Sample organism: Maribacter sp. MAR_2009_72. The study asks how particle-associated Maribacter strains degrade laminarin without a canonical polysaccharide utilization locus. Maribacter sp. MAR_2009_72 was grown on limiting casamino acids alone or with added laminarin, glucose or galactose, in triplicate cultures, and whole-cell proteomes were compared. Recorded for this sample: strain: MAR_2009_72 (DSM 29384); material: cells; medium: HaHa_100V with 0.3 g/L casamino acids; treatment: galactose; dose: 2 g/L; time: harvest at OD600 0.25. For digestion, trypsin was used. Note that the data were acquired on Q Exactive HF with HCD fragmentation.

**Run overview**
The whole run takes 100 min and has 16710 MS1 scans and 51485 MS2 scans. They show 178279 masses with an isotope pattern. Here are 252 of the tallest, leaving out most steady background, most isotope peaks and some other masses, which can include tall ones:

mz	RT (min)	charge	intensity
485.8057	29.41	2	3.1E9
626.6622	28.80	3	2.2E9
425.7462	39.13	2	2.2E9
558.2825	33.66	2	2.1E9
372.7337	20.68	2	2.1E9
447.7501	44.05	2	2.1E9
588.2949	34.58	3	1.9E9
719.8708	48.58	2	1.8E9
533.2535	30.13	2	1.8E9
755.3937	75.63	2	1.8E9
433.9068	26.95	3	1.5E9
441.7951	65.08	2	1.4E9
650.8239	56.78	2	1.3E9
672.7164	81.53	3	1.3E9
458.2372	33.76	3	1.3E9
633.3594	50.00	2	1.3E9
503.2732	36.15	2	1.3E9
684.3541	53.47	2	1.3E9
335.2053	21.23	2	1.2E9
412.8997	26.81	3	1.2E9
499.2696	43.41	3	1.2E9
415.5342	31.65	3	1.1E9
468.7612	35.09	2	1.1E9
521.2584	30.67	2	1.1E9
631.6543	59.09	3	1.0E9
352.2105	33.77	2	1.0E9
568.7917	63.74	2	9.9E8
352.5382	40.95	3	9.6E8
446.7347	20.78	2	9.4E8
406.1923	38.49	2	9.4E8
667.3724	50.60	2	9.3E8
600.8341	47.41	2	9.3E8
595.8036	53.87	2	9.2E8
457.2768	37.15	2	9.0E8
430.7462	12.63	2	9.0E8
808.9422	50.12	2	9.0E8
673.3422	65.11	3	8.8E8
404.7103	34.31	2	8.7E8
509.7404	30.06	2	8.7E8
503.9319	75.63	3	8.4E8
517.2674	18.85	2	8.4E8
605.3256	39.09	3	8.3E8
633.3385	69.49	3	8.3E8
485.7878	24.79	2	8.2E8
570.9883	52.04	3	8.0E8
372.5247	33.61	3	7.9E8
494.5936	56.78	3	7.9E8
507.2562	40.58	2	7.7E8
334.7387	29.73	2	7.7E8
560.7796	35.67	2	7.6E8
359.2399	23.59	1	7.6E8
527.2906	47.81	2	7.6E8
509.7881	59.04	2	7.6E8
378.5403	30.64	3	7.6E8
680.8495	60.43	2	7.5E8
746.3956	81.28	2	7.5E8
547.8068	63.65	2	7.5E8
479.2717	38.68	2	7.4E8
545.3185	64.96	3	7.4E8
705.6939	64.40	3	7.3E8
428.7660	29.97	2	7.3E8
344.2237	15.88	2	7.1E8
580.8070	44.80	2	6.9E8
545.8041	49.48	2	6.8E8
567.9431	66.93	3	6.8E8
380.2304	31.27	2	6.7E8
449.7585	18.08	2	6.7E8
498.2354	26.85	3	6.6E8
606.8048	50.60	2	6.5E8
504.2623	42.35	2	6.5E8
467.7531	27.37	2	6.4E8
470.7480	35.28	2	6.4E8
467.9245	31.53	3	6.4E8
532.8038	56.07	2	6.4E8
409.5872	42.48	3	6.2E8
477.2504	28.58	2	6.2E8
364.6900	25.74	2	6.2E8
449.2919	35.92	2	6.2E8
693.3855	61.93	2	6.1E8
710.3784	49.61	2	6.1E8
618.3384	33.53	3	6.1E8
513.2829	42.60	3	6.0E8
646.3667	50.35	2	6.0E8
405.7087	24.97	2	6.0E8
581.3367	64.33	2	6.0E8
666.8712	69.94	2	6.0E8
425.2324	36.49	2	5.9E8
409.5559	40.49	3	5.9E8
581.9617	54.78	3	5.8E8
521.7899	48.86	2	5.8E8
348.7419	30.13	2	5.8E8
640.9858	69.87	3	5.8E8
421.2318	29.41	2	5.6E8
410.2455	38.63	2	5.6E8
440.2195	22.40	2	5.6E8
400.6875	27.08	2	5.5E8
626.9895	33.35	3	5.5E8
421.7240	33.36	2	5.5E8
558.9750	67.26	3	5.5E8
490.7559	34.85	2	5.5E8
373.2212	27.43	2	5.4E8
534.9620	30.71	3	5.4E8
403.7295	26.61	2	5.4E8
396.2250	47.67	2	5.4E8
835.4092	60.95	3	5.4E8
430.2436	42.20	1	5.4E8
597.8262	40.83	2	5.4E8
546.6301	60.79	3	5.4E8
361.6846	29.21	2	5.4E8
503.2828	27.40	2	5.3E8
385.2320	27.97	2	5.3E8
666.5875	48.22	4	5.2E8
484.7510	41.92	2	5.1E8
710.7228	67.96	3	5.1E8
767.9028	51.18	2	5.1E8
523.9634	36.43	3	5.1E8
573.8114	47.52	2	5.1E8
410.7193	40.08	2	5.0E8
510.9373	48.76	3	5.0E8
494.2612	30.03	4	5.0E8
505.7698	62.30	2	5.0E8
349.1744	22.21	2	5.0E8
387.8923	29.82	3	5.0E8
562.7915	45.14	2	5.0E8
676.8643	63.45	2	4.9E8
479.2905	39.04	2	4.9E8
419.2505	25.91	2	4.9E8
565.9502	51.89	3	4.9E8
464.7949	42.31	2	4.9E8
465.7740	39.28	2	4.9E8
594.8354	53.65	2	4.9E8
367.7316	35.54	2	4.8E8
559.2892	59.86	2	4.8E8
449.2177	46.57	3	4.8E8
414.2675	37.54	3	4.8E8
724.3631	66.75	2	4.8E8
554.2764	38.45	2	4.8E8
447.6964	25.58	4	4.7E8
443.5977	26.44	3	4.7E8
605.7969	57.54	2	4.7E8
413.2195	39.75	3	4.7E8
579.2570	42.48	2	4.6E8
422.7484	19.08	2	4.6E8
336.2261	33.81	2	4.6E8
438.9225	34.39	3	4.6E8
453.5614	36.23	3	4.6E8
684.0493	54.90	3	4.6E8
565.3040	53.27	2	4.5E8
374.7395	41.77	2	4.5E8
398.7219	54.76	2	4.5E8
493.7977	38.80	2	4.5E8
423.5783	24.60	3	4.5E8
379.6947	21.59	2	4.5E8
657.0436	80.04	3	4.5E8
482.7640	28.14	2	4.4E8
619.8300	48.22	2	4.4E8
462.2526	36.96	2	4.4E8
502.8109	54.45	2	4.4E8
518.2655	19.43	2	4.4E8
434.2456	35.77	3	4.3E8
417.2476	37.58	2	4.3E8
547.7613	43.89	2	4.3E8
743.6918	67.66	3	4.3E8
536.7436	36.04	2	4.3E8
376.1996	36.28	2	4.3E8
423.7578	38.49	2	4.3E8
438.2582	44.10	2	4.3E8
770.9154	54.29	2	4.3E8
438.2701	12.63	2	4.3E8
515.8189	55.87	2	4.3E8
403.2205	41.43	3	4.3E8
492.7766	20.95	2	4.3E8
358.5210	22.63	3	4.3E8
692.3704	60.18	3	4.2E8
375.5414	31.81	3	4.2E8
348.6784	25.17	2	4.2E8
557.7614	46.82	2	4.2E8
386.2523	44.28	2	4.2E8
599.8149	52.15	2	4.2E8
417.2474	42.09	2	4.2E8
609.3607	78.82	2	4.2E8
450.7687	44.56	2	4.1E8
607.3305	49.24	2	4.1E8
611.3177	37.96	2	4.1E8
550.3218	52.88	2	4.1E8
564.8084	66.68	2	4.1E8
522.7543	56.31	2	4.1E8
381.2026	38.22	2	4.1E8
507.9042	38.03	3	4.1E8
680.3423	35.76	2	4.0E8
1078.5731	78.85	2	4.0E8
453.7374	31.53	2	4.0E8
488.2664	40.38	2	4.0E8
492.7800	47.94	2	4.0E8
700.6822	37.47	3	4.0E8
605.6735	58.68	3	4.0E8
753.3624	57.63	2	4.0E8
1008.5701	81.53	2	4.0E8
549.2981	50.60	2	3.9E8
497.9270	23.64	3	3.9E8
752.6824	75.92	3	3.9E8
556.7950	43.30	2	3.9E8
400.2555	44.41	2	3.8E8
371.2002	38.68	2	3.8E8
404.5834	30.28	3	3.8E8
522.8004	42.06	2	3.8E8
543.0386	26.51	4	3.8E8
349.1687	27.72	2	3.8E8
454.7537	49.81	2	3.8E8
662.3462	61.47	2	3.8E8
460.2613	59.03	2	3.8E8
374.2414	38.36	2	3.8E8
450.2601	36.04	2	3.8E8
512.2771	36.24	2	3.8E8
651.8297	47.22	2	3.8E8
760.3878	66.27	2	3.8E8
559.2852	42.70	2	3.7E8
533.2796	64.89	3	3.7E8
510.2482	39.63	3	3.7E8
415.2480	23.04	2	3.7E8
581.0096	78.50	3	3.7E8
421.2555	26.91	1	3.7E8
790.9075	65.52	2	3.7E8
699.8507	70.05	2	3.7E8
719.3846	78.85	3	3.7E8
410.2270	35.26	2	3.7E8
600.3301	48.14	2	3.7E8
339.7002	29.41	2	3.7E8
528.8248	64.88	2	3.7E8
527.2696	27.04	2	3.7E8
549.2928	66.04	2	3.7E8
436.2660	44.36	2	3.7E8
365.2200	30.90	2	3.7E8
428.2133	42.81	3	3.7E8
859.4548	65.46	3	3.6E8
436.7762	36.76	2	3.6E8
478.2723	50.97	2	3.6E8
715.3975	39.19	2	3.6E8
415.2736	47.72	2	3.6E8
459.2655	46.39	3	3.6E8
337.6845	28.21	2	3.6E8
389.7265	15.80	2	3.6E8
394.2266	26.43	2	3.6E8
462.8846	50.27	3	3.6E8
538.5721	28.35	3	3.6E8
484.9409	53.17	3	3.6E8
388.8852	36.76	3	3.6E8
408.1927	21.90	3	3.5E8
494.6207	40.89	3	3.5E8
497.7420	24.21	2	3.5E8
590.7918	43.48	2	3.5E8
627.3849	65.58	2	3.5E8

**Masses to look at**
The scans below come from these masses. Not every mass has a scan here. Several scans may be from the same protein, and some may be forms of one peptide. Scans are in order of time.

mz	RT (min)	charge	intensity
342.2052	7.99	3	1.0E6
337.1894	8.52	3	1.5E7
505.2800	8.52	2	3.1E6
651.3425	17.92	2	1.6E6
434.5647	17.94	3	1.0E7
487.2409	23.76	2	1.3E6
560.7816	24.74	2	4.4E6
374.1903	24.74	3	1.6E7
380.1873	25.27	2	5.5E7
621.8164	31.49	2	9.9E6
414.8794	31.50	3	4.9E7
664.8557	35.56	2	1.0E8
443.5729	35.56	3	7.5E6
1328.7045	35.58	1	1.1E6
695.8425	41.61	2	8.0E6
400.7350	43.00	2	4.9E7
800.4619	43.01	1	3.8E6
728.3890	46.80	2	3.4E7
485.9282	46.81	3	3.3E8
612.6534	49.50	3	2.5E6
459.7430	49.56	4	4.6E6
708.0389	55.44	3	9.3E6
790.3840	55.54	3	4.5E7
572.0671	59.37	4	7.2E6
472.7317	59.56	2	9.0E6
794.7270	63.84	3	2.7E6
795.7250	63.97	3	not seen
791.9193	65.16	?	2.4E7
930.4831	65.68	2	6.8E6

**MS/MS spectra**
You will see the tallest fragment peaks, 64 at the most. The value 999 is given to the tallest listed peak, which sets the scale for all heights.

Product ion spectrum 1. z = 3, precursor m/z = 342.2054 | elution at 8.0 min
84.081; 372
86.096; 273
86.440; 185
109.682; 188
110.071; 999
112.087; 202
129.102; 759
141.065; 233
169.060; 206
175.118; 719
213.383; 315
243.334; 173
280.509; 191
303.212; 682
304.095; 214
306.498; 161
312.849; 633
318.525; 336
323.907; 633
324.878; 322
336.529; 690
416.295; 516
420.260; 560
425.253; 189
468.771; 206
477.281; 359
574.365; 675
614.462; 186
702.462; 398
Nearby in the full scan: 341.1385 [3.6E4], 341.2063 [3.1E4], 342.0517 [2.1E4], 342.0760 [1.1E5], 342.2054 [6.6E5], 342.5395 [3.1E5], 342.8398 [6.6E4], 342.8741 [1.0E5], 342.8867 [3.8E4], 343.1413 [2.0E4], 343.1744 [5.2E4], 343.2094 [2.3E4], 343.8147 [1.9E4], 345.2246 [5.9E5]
Best hit: ANHKSALKR
Conf.: 0.99
From: Small ribosomal subunit protein bS20 (rpsT, A0A1H4P2W7, Maribacter dokdonensis)
Fragment matches:
84.081 → imm(K-NH3)
86.096 → imm(L/I)
110.071 → imm(H)
112.087 → imm(R-NH3)
169.060 → b2-NH3
175.118 → y1
280.509 → y7^3
303.212 → y2
318.525 → y8^3
336.529 → p-NH3^3
416.295 → y3
420.260 → y7^2
468.771 → y8-NH3^2
477.281 → y8^2
574.365 → y5
702.462 → y6

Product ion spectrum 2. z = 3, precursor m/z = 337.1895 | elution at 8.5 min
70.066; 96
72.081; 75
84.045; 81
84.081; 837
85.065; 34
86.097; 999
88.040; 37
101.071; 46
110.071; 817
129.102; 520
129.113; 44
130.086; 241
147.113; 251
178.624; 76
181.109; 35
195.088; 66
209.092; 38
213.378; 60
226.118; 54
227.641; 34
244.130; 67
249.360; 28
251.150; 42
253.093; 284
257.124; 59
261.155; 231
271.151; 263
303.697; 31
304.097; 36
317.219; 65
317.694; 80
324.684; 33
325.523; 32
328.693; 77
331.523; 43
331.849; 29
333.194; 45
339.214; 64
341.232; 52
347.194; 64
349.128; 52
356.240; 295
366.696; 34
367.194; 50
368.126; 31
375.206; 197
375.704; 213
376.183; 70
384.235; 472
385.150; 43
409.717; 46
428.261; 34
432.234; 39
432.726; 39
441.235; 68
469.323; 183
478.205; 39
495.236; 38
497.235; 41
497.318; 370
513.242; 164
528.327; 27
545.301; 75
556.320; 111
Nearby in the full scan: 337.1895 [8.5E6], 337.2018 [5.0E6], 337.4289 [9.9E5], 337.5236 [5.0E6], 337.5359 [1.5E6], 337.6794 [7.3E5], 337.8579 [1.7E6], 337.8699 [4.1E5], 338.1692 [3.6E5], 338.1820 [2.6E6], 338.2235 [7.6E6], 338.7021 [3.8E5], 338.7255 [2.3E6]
Best hit: RNIIHDNK
Conf.: 0.99
From: Small ribosomal subunit protein bS20 (rpsT, A0A1H4P2W7, Maribacter dokdonensis)
Fragment matches:
84.081 → imm(K-NH3)
86.097 → imm(L/I)
88.040 → imm(D)
110.071 → imm(H)
129.102 → y1-H2O
129.113 → a1
130.086 → y1-NH3
147.113 → y1
244.130 → y2-NH3
251.150 → IH internal
253.093 → HD internal
257.124 → y4^2
261.155 → y2
271.151 → b2
317.694 → b5^2
356.240 → a3
366.696 → b6-NH3^2
375.206 → b6^2
376.183 → y3
384.235 → b3
469.323 → a4
495.236 → y4-H2O
497.318 → b4
513.242 → y4

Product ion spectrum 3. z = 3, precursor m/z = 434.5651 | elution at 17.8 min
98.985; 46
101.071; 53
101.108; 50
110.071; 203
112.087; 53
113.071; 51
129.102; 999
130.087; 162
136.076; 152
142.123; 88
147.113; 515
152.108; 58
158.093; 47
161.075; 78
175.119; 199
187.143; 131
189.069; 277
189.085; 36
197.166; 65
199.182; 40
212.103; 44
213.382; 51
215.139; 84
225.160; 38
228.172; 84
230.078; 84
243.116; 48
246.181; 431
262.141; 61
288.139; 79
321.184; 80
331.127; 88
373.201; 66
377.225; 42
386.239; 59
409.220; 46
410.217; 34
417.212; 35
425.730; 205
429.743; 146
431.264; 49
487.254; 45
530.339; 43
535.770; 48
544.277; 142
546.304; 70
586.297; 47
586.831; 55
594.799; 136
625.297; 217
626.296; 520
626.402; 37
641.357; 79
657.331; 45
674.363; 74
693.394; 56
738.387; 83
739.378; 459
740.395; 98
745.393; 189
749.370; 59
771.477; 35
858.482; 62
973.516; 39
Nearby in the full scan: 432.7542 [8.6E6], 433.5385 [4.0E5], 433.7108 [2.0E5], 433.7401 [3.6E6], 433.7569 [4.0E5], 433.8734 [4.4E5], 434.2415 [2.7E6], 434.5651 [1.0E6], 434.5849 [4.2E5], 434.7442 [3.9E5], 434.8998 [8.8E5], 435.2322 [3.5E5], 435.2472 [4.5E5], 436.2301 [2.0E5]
Best hit: LTNDLAQQKDR
Conf.: 0.99
Fragment matches:
101.071 → imm(Q)
101.108 → imm(K)
112.087 → imm(R-NH3)
158.093 → y1-NH3
175.119 → y1
187.143 → a2
215.139 → b2
331.127 → TND internal
373.201 → y6^2
429.743 → y7^2
487.254 → y8^2
535.770 → y9-NH3^2
544.277 → y9^2
546.304 → y4
586.297 → y10-NH3^2
594.799 → y10^2
657.331 → y5-NH3
674.363 → y5
738.387 → b7-H2O
745.393 → y6
858.482 → y7
973.516 → y8

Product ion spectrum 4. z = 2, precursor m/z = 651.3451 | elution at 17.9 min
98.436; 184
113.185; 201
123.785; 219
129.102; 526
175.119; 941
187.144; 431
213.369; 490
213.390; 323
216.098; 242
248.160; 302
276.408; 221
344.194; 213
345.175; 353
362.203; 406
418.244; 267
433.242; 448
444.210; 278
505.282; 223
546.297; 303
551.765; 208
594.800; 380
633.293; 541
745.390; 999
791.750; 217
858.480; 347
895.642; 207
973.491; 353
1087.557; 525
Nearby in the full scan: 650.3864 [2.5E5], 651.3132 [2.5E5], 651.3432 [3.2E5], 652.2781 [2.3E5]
The same neutral mass as scan 3, at another charge and at about the same time. The peaks in common include that scan's y1, y4, y6, y7 and y10^2.
Best hit: LTNDLAQQKDR
Conf.: 0.99
Fragment matches:
175.119 → y1
187.144 → a2
216.098 → TN internal
418.244 → y3
444.210 → b4
546.297 → y4
594.800 → y10^2
745.390 → y6
858.480 → y7
973.491 → y8
1087.557 → y9

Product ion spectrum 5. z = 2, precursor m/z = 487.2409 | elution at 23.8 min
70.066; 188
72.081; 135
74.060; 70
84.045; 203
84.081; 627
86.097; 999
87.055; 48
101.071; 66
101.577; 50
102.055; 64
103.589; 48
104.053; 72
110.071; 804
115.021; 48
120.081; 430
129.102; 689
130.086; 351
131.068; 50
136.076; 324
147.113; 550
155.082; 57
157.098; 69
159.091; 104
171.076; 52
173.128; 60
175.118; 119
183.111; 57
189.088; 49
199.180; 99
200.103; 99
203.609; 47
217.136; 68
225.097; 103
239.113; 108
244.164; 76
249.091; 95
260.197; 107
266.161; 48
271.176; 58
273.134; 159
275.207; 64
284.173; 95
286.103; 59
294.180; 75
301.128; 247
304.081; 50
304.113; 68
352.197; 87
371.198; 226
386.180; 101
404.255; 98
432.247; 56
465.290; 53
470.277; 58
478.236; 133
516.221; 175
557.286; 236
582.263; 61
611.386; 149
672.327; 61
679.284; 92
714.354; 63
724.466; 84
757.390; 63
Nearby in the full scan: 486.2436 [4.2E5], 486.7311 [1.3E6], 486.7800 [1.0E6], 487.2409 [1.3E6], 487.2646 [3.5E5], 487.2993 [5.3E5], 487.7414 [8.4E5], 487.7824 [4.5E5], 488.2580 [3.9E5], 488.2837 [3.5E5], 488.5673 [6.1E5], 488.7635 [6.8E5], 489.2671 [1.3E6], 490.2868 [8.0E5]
Best hit: ESSLWSHK
Conf.: 0.90
Fragment matches:
84.045 → imm(E-H2O)
84.081 → imm(K-NH3)
86.097 → imm(L/I)
102.055 → a1
110.071 → imm(H)
129.102 → y1-H2O
130.086 → y1-NH3
147.113 → y1
159.091 → imm(W)
189.088 → a2
266.161 → y2-H2O
284.173 → y2
286.103 → b3-H2O
304.113 → b3
371.198 → y3
478.236 → p-H2O^2
557.286 → y4
757.390 → y6

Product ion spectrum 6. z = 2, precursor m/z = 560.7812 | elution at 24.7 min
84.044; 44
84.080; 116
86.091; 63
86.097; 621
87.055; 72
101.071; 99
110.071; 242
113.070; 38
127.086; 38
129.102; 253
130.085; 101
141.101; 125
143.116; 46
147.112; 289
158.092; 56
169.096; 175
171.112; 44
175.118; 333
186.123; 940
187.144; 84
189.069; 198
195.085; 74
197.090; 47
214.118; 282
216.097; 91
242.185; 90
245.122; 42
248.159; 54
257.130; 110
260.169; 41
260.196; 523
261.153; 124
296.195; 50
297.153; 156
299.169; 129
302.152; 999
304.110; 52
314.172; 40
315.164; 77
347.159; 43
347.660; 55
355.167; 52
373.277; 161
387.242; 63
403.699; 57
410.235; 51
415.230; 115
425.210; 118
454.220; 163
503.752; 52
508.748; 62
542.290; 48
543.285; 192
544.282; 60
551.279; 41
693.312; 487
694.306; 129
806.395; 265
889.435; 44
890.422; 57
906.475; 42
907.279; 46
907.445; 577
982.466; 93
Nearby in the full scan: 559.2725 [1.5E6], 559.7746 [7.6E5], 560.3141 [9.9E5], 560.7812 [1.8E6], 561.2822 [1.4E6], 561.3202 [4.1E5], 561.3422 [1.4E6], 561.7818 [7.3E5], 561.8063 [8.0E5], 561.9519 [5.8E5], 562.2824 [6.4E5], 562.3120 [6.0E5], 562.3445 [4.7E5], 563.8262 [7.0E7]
Best hit: NVTIMHSYR
Conf.: 0.90
Fragment matches:
86.097 → imm(L/I)
87.055 → a1
110.071 → imm(H)
158.092 → y1-NH3
175.118 → y1
186.123 → a2
197.090 → b2-NH3
214.118 → b2
297.153 → b3-H2O
315.164 → b3
347.159 → y5^2
403.699 → y6^2
410.235 → b4-H2O
425.210 → y3
454.220 → y7^2
503.752 → y8^2
693.312 → y5
806.395 → y6
889.435 → y7-H2O
890.422 → y7-NH3
907.445 → y7

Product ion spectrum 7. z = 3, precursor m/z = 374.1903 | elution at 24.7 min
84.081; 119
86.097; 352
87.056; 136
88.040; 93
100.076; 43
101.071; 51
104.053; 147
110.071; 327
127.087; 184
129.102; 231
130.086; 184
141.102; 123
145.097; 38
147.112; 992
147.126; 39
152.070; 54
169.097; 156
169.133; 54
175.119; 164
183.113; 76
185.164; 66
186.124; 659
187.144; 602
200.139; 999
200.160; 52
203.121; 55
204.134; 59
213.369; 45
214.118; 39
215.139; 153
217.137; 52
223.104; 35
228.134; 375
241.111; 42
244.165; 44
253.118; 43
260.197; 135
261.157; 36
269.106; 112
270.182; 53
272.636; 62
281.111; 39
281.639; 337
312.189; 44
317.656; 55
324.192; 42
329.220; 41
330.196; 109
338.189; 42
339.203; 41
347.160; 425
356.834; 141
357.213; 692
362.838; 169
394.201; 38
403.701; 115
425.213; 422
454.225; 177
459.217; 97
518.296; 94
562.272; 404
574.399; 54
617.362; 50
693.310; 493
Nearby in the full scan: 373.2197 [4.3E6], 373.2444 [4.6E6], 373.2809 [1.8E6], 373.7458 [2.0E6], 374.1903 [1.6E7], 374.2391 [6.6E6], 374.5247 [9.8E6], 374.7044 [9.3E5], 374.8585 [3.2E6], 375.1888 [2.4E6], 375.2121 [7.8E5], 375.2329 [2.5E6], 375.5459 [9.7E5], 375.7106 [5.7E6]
Same neutral mass as scan 6, in a different charge state and at about the same time. The peaks in common include scan 6's b2, y1, y3, y5, y5^2, y6^2 and y7^2.
Best hit: NVTIMHSYR
Conf.: 0.98
Fragment matches:
86.097 → imm(L/I)
87.056 → a1
104.053 → imm(M)
110.071 → imm(H)
175.119 → y1
186.124 → a2
214.118 → b2
272.636 → y4-H2O^2
281.639 → y4^2
347.160 → y5^2
403.701 → y6^2
425.213 → y3
454.225 → y7^2
562.272 → y4
693.310 → y5

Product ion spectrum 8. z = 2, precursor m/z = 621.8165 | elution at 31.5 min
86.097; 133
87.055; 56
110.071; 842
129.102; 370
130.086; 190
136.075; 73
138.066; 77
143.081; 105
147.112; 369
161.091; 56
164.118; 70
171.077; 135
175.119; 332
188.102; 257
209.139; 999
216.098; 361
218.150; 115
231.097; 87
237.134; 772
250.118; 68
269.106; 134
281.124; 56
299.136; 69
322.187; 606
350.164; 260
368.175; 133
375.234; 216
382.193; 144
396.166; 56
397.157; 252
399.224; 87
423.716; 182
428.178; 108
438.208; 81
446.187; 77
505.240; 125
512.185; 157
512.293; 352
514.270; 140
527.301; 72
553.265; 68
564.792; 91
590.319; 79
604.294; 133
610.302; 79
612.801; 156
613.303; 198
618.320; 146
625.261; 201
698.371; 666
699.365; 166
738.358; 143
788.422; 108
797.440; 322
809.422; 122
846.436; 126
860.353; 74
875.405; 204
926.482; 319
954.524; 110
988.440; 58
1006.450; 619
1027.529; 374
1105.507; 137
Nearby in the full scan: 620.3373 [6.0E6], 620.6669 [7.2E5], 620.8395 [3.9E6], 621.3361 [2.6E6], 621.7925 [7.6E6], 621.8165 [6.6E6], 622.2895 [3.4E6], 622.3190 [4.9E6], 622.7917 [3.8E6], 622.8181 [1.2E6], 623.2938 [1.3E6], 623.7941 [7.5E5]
Best hit: NTTEVWHSIR
Conf.: 0.99
Fragment matches:
86.097 → imm(L/I)
87.055 → a1
110.071 → imm(H)
175.119 → y1
188.102 → a2
216.098 → b2
299.136 → b3-H2O
375.234 → y3
399.224 → y6^2
428.178 → b4-H2O
446.187 → b4
512.293 → y4
514.270 → y8^2
564.792 → y9^2
613.303 → p-NH3^2
698.371 → y5
797.440 → y6
926.482 → y7
1027.529 → y8

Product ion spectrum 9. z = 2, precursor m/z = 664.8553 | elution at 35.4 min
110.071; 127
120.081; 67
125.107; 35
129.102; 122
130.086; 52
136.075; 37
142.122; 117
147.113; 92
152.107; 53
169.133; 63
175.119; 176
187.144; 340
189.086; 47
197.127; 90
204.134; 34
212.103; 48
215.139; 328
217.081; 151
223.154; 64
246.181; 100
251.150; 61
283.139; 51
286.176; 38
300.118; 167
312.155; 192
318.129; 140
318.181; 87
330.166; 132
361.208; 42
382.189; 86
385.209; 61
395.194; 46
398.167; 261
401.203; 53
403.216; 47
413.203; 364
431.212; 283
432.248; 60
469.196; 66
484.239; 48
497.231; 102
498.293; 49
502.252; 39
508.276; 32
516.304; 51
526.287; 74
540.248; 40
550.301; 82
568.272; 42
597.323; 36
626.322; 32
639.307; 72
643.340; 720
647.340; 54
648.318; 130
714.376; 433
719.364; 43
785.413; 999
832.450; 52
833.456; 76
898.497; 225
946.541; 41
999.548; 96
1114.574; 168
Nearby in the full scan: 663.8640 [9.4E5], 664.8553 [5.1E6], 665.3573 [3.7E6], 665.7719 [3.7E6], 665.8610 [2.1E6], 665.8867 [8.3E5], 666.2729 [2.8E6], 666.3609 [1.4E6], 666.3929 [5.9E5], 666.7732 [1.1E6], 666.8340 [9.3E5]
Best hit: LTDTIAAPNADVK
Conf.: 0.99
Fragment matches:
129.102 → y1-H2O
130.086 → y1-NH3
147.113 → y1
187.144 → a2
189.086 → TD-CO internal
197.127 → b2-H2O
212.103 → PN internal
215.139 → b2
217.081 → TD internal
246.181 → y2
283.139 → APN internal
286.176 → TIA internal
300.118 → TDT-H2O internal
312.155 → b3-H2O
318.129 → TDT internal
330.166 → b3
361.208 → y3
398.167 → PNAD internal
401.203 → DTIA internal
403.216 → a4
413.203 → b4-H2O
431.212 → b4
432.248 → y4
526.287 → b5-H2O
597.323 → b6-H2O
643.340 → y6
714.376 → y7
785.413 → y8
898.497 → y9
999.548 → y10
1114.574 → y11

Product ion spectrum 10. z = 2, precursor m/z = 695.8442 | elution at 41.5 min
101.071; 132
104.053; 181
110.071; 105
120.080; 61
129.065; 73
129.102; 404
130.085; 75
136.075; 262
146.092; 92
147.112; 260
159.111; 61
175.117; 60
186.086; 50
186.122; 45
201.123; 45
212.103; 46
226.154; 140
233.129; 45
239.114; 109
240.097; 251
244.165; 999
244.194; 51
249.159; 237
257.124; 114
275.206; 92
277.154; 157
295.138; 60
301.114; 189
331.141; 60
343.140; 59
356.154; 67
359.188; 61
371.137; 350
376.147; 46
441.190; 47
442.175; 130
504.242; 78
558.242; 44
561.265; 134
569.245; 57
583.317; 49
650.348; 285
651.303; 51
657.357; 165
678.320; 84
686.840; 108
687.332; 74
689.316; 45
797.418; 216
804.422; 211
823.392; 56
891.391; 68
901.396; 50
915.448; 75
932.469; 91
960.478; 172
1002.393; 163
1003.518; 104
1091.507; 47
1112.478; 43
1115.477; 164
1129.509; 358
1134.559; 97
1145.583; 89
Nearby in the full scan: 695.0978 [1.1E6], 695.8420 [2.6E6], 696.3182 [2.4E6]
Best hit: QQMAQFGQLDPK
Conf.: 0.99
Fragment matches:
101.071 → a1
104.053 → imm(M)
120.080 → imm(F)
129.102 → y1-H2O
130.085 → y1-NH3
147.112 → y1
186.086 → GQ internal
226.154 → y2-H2O
239.114 → b2-H2O
240.097 → b2-NH3
244.165 → y2
257.124 → b2
331.141 → QMA internal
359.188 → y3
371.137 → b3-NH3
441.190 → b4-H2O
442.175 → b4-NH3
569.245 → b5-H2O
657.357 → y6
686.840 → p-H2O^2
687.332 → p-NH3^2
804.422 → y7
901.396 → b8-H2O
915.448 → y8-NH3
1003.518 → y9
1129.509 → b10-H2O
1134.559 → y10

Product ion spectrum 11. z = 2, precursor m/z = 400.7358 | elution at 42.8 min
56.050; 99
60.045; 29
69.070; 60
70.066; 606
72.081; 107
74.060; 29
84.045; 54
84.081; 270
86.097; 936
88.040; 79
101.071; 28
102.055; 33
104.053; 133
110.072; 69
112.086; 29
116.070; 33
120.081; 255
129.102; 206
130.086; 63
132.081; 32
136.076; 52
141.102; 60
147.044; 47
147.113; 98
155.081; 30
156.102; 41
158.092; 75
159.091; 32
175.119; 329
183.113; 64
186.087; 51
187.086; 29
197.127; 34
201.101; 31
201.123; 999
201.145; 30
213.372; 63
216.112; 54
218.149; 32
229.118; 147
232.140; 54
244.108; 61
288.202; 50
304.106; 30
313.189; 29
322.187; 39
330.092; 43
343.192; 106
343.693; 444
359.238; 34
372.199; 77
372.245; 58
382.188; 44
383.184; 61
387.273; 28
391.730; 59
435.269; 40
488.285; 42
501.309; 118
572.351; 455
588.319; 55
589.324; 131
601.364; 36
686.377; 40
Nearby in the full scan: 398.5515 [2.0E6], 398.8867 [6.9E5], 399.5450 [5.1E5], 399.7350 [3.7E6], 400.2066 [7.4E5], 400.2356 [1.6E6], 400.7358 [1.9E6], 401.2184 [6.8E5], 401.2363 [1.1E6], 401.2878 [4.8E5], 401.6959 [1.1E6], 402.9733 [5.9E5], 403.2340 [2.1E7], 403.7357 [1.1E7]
Best hit: DIANVLR
Conf.: 0.95
Fragment matches:
72.081 → imm(V)
86.097 → imm(L/I)
88.040 → a1
112.086 → imm(R-NH3)
158.092 → y1-NH3
175.119 → y1
186.087 → AN internal
201.123 → a2
229.118 → b2
288.202 → y2
387.273 → y3
391.730 → p-H2O^2
501.309 → y4
572.351 → y5

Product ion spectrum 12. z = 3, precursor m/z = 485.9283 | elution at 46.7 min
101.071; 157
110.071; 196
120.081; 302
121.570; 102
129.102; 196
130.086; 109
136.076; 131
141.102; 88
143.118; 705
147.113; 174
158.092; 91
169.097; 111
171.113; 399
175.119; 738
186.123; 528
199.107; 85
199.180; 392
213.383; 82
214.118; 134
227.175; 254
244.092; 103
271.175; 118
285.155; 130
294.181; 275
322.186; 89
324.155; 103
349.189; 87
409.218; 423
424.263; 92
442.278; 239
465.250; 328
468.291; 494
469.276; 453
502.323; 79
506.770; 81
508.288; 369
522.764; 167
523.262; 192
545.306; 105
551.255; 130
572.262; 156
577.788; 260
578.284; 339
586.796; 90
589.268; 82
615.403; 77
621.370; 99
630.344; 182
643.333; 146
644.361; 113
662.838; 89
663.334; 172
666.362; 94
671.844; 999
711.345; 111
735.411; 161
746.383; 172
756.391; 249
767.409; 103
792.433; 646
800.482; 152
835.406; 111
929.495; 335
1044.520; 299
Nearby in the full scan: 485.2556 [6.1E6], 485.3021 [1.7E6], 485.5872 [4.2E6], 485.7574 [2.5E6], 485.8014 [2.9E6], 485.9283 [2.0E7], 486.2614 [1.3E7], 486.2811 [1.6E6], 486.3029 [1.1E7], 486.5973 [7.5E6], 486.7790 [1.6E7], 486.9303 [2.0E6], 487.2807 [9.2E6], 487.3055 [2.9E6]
Best hit: IGLQDHGNIVSFR
Conf.: 0.99
Fragment matches:
101.071 → imm(Q)
110.071 → imm(H)
120.081 → imm(F)
143.118 → a2
158.092 → y1-NH3
171.113 → b2
175.119 → y1
244.092 → QD internal
285.155 → GNI internal
322.186 → y2
409.218 → y3
465.250 → y8^2
508.288 → y4
522.764 → y9^2
523.262 → y9^2 iso1
577.788 → y10-H2O^2
578.284 → y10-NH3^2
586.796 → y10^2
621.370 → y5
643.333 → y11^2
662.838 → y12-H2O^2
663.334 → y12-NH3^2
671.844 → y12^2
735.411 → y6
792.433 → y7
835.406 → b8
929.495 → y8
1044.520 → y9

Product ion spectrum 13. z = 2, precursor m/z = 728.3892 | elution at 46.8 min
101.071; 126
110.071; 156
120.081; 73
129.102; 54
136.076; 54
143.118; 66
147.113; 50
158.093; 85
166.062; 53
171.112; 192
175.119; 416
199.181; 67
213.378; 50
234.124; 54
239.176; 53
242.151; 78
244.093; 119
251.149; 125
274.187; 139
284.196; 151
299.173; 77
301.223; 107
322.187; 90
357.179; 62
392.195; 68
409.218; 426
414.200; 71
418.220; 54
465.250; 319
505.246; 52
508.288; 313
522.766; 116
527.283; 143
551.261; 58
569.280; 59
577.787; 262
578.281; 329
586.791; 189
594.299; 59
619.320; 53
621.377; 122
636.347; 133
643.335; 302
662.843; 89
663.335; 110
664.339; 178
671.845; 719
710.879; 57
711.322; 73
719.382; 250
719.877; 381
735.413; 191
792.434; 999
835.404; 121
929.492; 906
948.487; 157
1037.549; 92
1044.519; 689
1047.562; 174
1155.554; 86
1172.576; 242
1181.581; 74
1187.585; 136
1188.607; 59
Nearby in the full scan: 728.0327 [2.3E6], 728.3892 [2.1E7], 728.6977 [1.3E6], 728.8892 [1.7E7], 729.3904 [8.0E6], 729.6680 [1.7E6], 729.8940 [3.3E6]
The same neutral mass as scan 12, in a different charge state and at about the same time. Recurring here: that scan's y7, y8, y8^2, y9, y9^2, y10^2, y11^2 and y12^2.
Best hit: IGLQDHGNIVSFR
Conf.: 0.99
Fragment matches:
101.071 → imm(Q)
110.071 → imm(H)
120.081 → imm(F)
143.118 → a2
158.093 → y1-NH3
171.112 → b2
175.119 → y1
242.151 → LQ internal
244.093 → QD internal
284.196 → b3
299.173 → GLQ internal
322.187 → y2
357.179 → LQD internal
392.195 → y3-NH3
409.218 → y3
414.200 → GLQD internal
465.250 → y8^2
508.288 → y4
522.766 → y9^2
527.283 → b5
577.787 → y10-H2O^2
578.281 → y10-NH3^2
586.791 → y10^2
636.347 → a6
643.335 → y11^2
662.843 → y12-H2O^2
663.335 → y12-NH3^2
664.339 → b6
671.845 → y12^2
719.382 → p-H2O^2
719.877 → p-NH3^2
735.413 → y6
792.434 → y7
835.404 → b8
929.492 → y8
948.487 → b9
1044.519 → y9
1047.562 → b10
1155.554 → y10-NH3
1172.576 → y10

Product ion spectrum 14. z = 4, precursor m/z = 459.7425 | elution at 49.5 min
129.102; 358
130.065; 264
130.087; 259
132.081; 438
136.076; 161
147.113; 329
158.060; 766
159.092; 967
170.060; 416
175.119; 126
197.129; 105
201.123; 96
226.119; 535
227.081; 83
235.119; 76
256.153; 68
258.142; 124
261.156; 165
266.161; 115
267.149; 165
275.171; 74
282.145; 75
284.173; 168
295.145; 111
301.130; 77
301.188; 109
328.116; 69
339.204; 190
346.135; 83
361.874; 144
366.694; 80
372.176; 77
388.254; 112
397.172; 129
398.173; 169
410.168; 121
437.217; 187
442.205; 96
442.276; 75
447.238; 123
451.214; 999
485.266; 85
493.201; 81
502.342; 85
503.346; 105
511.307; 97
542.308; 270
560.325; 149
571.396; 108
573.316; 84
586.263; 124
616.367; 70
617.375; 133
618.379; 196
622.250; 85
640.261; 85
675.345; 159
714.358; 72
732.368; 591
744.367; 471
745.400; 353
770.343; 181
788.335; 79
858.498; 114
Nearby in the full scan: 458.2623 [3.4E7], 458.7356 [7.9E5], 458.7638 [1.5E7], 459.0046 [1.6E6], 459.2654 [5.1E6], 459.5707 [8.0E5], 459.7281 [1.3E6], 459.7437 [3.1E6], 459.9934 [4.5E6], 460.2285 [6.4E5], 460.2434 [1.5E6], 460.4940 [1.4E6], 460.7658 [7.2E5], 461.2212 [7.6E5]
Best hit: FFDTEIPQLPHHINK
Conf.: 0.99
Fragment matches:
129.102 → y1-H2O
130.087 → y1-NH3
147.113 → y1
256.153 → y4^2
261.156 → y2
267.149 → a2
295.145 → b2
361.874 → y9^3
410.168 → b3
485.266 → y8-NH3^2
493.201 → b4-H2O
511.307 → y4
542.308 → y9^2
622.250 → b5-H2O
640.261 → b5
745.400 → y6
858.498 → y7

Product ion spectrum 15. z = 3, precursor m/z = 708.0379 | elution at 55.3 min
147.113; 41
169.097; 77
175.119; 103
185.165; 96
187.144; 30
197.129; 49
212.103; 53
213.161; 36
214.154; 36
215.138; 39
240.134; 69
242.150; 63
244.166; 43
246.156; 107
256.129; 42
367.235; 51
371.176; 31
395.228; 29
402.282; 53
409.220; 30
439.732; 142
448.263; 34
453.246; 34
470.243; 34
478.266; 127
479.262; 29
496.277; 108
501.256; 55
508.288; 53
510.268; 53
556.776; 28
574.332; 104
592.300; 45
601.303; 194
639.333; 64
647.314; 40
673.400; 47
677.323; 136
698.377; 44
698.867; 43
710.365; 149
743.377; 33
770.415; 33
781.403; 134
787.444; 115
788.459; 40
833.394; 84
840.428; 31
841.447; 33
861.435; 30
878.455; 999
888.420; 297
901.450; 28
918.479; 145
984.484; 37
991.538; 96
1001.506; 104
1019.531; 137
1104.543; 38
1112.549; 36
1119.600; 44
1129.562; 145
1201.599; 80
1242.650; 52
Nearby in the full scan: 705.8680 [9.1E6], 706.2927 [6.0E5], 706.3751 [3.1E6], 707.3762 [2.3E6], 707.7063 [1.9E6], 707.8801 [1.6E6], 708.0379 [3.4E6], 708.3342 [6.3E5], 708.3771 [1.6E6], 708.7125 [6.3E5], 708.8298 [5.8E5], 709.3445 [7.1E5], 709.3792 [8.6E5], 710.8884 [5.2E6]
Best hit: KATFNDPNIQIPAAMVAYR picked at isotope +2
Conf.: 0.99
Fragment matches:
169.097 → PA internal
175.119 → y1
212.103 → PN internal
214.154 → IQ-CO internal
240.134 → PAA internal
242.150 → IQ internal
371.176 → PAAM internal
409.220 → y3
439.732 → y8^2
453.246 → PNIQ internal
470.243 → PAAMV internal
496.277 → y9^2
501.256 → b9^2
508.288 → y4
556.776 → b10-NH3^2
639.333 → y5
677.323 → b6
710.365 → y6
781.403 → y7
861.435 → y8-NH3
878.455 → y8
888.420 → b8
901.450 → y16-H2O^2
984.484 → b9-NH3
991.538 → y9
1001.506 → b9
1119.600 → y10
1129.562 → b10
1242.650 → b11

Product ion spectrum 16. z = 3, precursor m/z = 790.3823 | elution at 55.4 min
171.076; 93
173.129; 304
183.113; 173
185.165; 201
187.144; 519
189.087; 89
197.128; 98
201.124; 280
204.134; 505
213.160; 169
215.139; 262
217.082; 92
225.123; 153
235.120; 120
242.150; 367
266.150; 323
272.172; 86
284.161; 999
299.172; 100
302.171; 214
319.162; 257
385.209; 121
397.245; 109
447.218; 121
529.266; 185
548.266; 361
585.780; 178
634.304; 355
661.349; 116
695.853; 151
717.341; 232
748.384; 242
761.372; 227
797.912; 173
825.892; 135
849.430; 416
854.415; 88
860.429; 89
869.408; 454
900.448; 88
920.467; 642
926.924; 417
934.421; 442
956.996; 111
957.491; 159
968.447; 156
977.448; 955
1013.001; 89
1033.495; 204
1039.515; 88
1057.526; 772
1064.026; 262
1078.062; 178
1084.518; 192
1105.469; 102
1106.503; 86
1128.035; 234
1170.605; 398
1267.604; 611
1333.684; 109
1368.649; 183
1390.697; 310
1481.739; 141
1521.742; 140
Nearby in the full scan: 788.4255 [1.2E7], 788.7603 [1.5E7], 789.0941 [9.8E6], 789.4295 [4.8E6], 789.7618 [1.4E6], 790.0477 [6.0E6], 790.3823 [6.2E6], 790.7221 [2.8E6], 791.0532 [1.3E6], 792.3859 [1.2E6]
Best hit: ISTLTDSEMGYLHATSLTQDGK picked at isotope +1
Conf.: 0.99
Fragment matches:
171.076 → ST-H2O internal
173.129 → a2
183.113 → b2-H2O
187.144 → TL-CO internal
189.087 → ST internal
197.128 → TL-H2O internal
201.124 → b2
204.134 → y2
215.139 → TL internal
217.082 → TD internal
284.161 → b3-H2O
302.171 → b3
319.162 → y3
397.245 → b4-H2O
447.218 → y4
529.266 → y10^2
548.266 → y5
661.349 → y6
695.853 → y13^2
748.384 → y7
761.372 → y14^2
825.892 → y15^2
849.430 → y8
869.408 → y16^2
920.467 → y9
926.924 → y17^2
968.447 → y18-H2O^2
977.448 → y18^2
1039.515 → y10-H2O
1057.526 → y10
1084.518 → y20^2
1128.035 → y21^2
1170.605 → y11
1333.684 → y12
1390.697 → y13
1521.742 → y14

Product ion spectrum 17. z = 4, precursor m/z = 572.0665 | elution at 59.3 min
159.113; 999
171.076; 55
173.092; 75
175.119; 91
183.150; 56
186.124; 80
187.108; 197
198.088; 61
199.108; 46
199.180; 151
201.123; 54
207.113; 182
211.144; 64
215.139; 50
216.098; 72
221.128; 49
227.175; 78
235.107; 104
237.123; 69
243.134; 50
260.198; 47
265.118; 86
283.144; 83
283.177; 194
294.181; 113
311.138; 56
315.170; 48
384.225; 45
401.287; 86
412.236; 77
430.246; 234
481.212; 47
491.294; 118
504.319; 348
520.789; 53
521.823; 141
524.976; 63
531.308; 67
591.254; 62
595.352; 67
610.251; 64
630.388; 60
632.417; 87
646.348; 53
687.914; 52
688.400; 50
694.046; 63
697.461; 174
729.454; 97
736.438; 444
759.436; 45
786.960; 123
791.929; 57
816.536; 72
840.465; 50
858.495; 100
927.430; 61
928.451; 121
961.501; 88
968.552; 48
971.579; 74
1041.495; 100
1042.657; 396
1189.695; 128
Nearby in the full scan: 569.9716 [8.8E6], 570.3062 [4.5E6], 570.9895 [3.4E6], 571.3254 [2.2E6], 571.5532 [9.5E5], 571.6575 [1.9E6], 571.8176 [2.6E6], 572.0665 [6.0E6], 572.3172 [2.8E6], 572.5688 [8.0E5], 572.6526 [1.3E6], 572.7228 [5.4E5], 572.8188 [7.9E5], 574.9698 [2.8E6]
Best hit: SVQSFYTPGKFPEALKPIFK picked at isotope +1
Conf.: 0.99
Fragment matches:
159.113 → a2
183.150 → PI-CO internal
186.124 → GK internal
187.108 → b2
198.088 → QS-H2O internal
199.108 → TP internal
207.113 → SF-CO internal
211.144 → PI internal
216.098 → QS internal
235.107 → SF internal
237.123 → YT-CO internal
265.118 → YT internal
283.144 → FY-CO internal
283.177 → PGK internal
294.181 → y2
311.138 → FY internal
315.170 → b3
384.225 → TPGK internal
430.246 → PGKF internal
491.294 → y13^3
504.319 → y4
521.823 → y9^2
524.976 → y14^3
595.352 → y10^2
632.417 → y5
687.914 → y12^2
736.438 → y13^2
786.960 → y14^2
816.536 → y7
1189.695 → y10

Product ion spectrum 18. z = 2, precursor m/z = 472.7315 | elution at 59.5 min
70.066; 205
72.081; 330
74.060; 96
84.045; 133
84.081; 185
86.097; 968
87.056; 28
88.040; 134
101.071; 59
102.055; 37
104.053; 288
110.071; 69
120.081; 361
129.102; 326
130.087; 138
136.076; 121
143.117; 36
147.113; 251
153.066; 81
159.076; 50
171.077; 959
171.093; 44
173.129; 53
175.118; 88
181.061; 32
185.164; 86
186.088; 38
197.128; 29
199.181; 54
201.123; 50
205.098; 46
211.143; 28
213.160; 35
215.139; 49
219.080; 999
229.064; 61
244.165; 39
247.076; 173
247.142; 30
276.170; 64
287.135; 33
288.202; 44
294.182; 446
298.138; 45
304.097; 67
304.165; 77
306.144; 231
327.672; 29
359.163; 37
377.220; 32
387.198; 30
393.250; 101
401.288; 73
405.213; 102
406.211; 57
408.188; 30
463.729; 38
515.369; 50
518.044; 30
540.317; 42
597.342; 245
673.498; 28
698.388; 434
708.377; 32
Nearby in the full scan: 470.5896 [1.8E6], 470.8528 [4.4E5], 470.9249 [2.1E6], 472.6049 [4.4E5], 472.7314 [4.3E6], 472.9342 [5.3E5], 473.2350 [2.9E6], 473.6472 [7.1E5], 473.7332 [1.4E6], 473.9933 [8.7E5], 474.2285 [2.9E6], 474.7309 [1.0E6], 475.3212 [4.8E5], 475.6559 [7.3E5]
Best hit: DMTGFVFK
Conf.: 0.99
Fragment matches:
72.081 → imm(V)
74.060 → imm(T)
84.081 → imm(K-NH3)
88.040 → a1
104.053 → imm(M)
120.081 → imm(F)
129.102 → y1-H2O
130.087 → y1-NH3
147.113 → y1
159.076 → TG internal
205.098 → GF internal
219.080 → a2
229.064 → b2-H2O
247.076 → b2
276.170 → y2-H2O
294.182 → y2
304.165 → GFV internal
306.144 → TGF internal
393.250 → y3
405.213 → TGFV internal
406.211 → y7-H2O^2
463.729 → p-H2O^2
540.317 → y4
597.342 → y5
698.388 → y6

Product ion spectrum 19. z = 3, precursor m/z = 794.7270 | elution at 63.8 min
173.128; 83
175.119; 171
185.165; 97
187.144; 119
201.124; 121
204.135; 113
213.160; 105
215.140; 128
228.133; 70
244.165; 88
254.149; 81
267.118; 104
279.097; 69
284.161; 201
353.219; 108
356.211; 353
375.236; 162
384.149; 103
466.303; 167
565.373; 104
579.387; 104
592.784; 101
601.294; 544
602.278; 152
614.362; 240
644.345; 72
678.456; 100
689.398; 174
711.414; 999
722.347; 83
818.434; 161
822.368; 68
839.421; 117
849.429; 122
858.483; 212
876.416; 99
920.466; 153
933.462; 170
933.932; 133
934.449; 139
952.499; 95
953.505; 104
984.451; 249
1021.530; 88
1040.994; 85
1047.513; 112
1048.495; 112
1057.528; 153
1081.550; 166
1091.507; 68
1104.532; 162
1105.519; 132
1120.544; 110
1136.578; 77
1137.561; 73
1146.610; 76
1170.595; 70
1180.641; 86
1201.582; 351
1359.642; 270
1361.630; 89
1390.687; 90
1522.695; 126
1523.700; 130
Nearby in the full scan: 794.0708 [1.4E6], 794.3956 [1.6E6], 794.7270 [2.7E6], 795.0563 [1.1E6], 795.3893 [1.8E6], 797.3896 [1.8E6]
Best hit: ISTLTDSE[+14.0157]MGYLHATSLTQDGK
Conf.: 0.85
Fragment matches:
173.128 → a2
201.124 → b2
204.135 → y2
284.161 → b3-H2O
849.429 → y8
876.416 → y16^2
920.466 → y9
933.932 → y17^2
984.451 → y18^2
1040.994 → y19^2
1057.528 → y10
1091.507 → y20^2
1170.595 → y11
1390.687 → y13

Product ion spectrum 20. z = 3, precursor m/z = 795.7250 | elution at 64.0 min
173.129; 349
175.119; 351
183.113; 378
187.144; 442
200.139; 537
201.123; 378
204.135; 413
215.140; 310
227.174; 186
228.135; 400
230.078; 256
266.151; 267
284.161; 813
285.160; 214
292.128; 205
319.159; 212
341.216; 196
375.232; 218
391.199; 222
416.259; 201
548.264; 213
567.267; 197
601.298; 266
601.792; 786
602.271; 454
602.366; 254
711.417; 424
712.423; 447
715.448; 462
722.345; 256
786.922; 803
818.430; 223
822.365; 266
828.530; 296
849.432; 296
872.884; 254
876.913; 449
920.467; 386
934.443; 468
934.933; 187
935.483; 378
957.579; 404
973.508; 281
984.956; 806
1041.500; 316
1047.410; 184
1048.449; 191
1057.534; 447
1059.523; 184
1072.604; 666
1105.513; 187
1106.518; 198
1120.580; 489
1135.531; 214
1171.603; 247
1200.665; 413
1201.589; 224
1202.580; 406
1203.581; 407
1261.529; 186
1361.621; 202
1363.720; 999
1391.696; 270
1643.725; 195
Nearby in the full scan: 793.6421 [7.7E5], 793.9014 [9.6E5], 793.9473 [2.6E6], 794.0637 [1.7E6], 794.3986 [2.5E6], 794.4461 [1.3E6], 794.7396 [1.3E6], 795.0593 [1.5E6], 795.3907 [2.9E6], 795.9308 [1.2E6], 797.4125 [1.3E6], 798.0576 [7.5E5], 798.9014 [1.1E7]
Best hit: ISTLTDSEM[+15.9949]GYLHATSLTQDGK picked at isotope +1
Conf.: 0.90
Fragment matches:
173.129 → a2
183.113 → b2-H2O
201.123 → b2
204.135 → y2
284.161 → b3-H2O
319.159 → y3
548.264 → y5
849.432 → y8
920.467 → y9
934.933 → y17^2
1057.534 → y10

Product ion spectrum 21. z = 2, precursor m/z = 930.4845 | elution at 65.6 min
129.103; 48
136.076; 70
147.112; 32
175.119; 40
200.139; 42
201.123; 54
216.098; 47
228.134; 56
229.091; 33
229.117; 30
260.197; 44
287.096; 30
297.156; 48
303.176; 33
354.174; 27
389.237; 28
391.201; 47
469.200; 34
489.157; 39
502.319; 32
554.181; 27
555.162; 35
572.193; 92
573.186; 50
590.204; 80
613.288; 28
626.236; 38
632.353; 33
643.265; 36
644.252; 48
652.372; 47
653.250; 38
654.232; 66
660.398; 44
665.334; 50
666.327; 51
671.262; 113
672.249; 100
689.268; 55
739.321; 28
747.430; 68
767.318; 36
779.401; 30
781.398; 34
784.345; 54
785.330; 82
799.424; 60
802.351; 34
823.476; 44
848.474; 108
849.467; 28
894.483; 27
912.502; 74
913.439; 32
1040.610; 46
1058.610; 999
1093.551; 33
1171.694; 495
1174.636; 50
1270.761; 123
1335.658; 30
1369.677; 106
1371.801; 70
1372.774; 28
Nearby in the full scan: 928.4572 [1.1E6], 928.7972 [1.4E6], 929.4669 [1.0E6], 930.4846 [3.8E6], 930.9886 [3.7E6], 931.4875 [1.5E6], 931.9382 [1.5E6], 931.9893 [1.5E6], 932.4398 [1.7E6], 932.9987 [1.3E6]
Best hit: DSDGNTVLPITSGTIELK
Conf.: 0.99
Fragment matches:
129.103 → y1-H2O
147.112 → y1
201.123 → TV internal
216.098 → NT internal
260.197 → y2
287.096 → DGN internal
389.237 → y3
489.157 → b5
502.319 → y4
572.193 → b6-H2O
573.186 → b6-NH3
590.204 → b6
660.398 → y6
671.262 → b7-H2O
672.249 → b7-NH3
689.268 → b7
747.430 → y7
784.345 → b8-H2O
785.330 → b8-NH3
802.351 → b8
848.474 → y8
1040.610 → y10-H2O
1058.610 → y10
1171.694 → y11
1270.761 → y12
1371.801 → y13

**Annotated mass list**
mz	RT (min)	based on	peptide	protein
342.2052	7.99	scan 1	ANHKSALKR	rpsT
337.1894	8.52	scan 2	RNIIHDNK	rpsT
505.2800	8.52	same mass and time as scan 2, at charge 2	RNIIHDNK	rpsT
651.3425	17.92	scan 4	LTNDLAQQKDR	-
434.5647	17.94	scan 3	LTNDLAQQKDR	-
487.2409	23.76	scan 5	ESSLWSHK	-
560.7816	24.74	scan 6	NVTIMHSYR	-
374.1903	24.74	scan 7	NVTIMHSYR	-
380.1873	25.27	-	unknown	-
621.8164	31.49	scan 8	NTTEVWHSIR	-
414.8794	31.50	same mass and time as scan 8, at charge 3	NTTEVWHSIR	-
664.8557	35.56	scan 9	LTDTIAAPNADVK	-
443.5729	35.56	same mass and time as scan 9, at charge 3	LTDTIAAPNADVK	-
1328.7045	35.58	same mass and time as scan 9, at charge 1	LTDTIAAPNADVK	-
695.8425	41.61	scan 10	QQMAQFGQLDPK	-
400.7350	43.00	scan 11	DIANVLR	-
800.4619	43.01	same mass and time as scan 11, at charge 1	DIANVLR	-
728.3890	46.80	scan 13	IGLQDHGNIVSFR	-
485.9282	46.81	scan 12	IGLQDHGNIVSFR	-
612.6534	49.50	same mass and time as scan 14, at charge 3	FFDTEIPQLPHHINK	-
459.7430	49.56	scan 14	FFDTEIPQLPHHINK	-
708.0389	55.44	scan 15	KATFNDPNIQIPAAMVAYR picked at isotope +2	-
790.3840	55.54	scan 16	ISTLTDSEMGYLHATSLTQDGK picked at isotope +1	-
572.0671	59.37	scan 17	SVQSFYTPGKFPEALKPIFK picked at isotope +1	-
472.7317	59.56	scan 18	DMTGFVFK	-
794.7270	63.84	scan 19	ISTLTDSE[+14.0157]MGYLHATSLTQDGK	-
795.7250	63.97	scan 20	ISTLTDSEM[+15.9949]GYLHATSLTQDGK picked at isotope +1	-
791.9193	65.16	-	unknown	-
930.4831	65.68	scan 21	DSDGNTVLPITSGTIELK	-

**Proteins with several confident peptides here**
- Scans 1 and 2: 2 peptides of Small ribosomal subunit protein bS20 (rpsT, A0A1H4P2W7, Maribacter dokdonensis). These scans cover residues 2-10 and 61-68 of its 83 residues.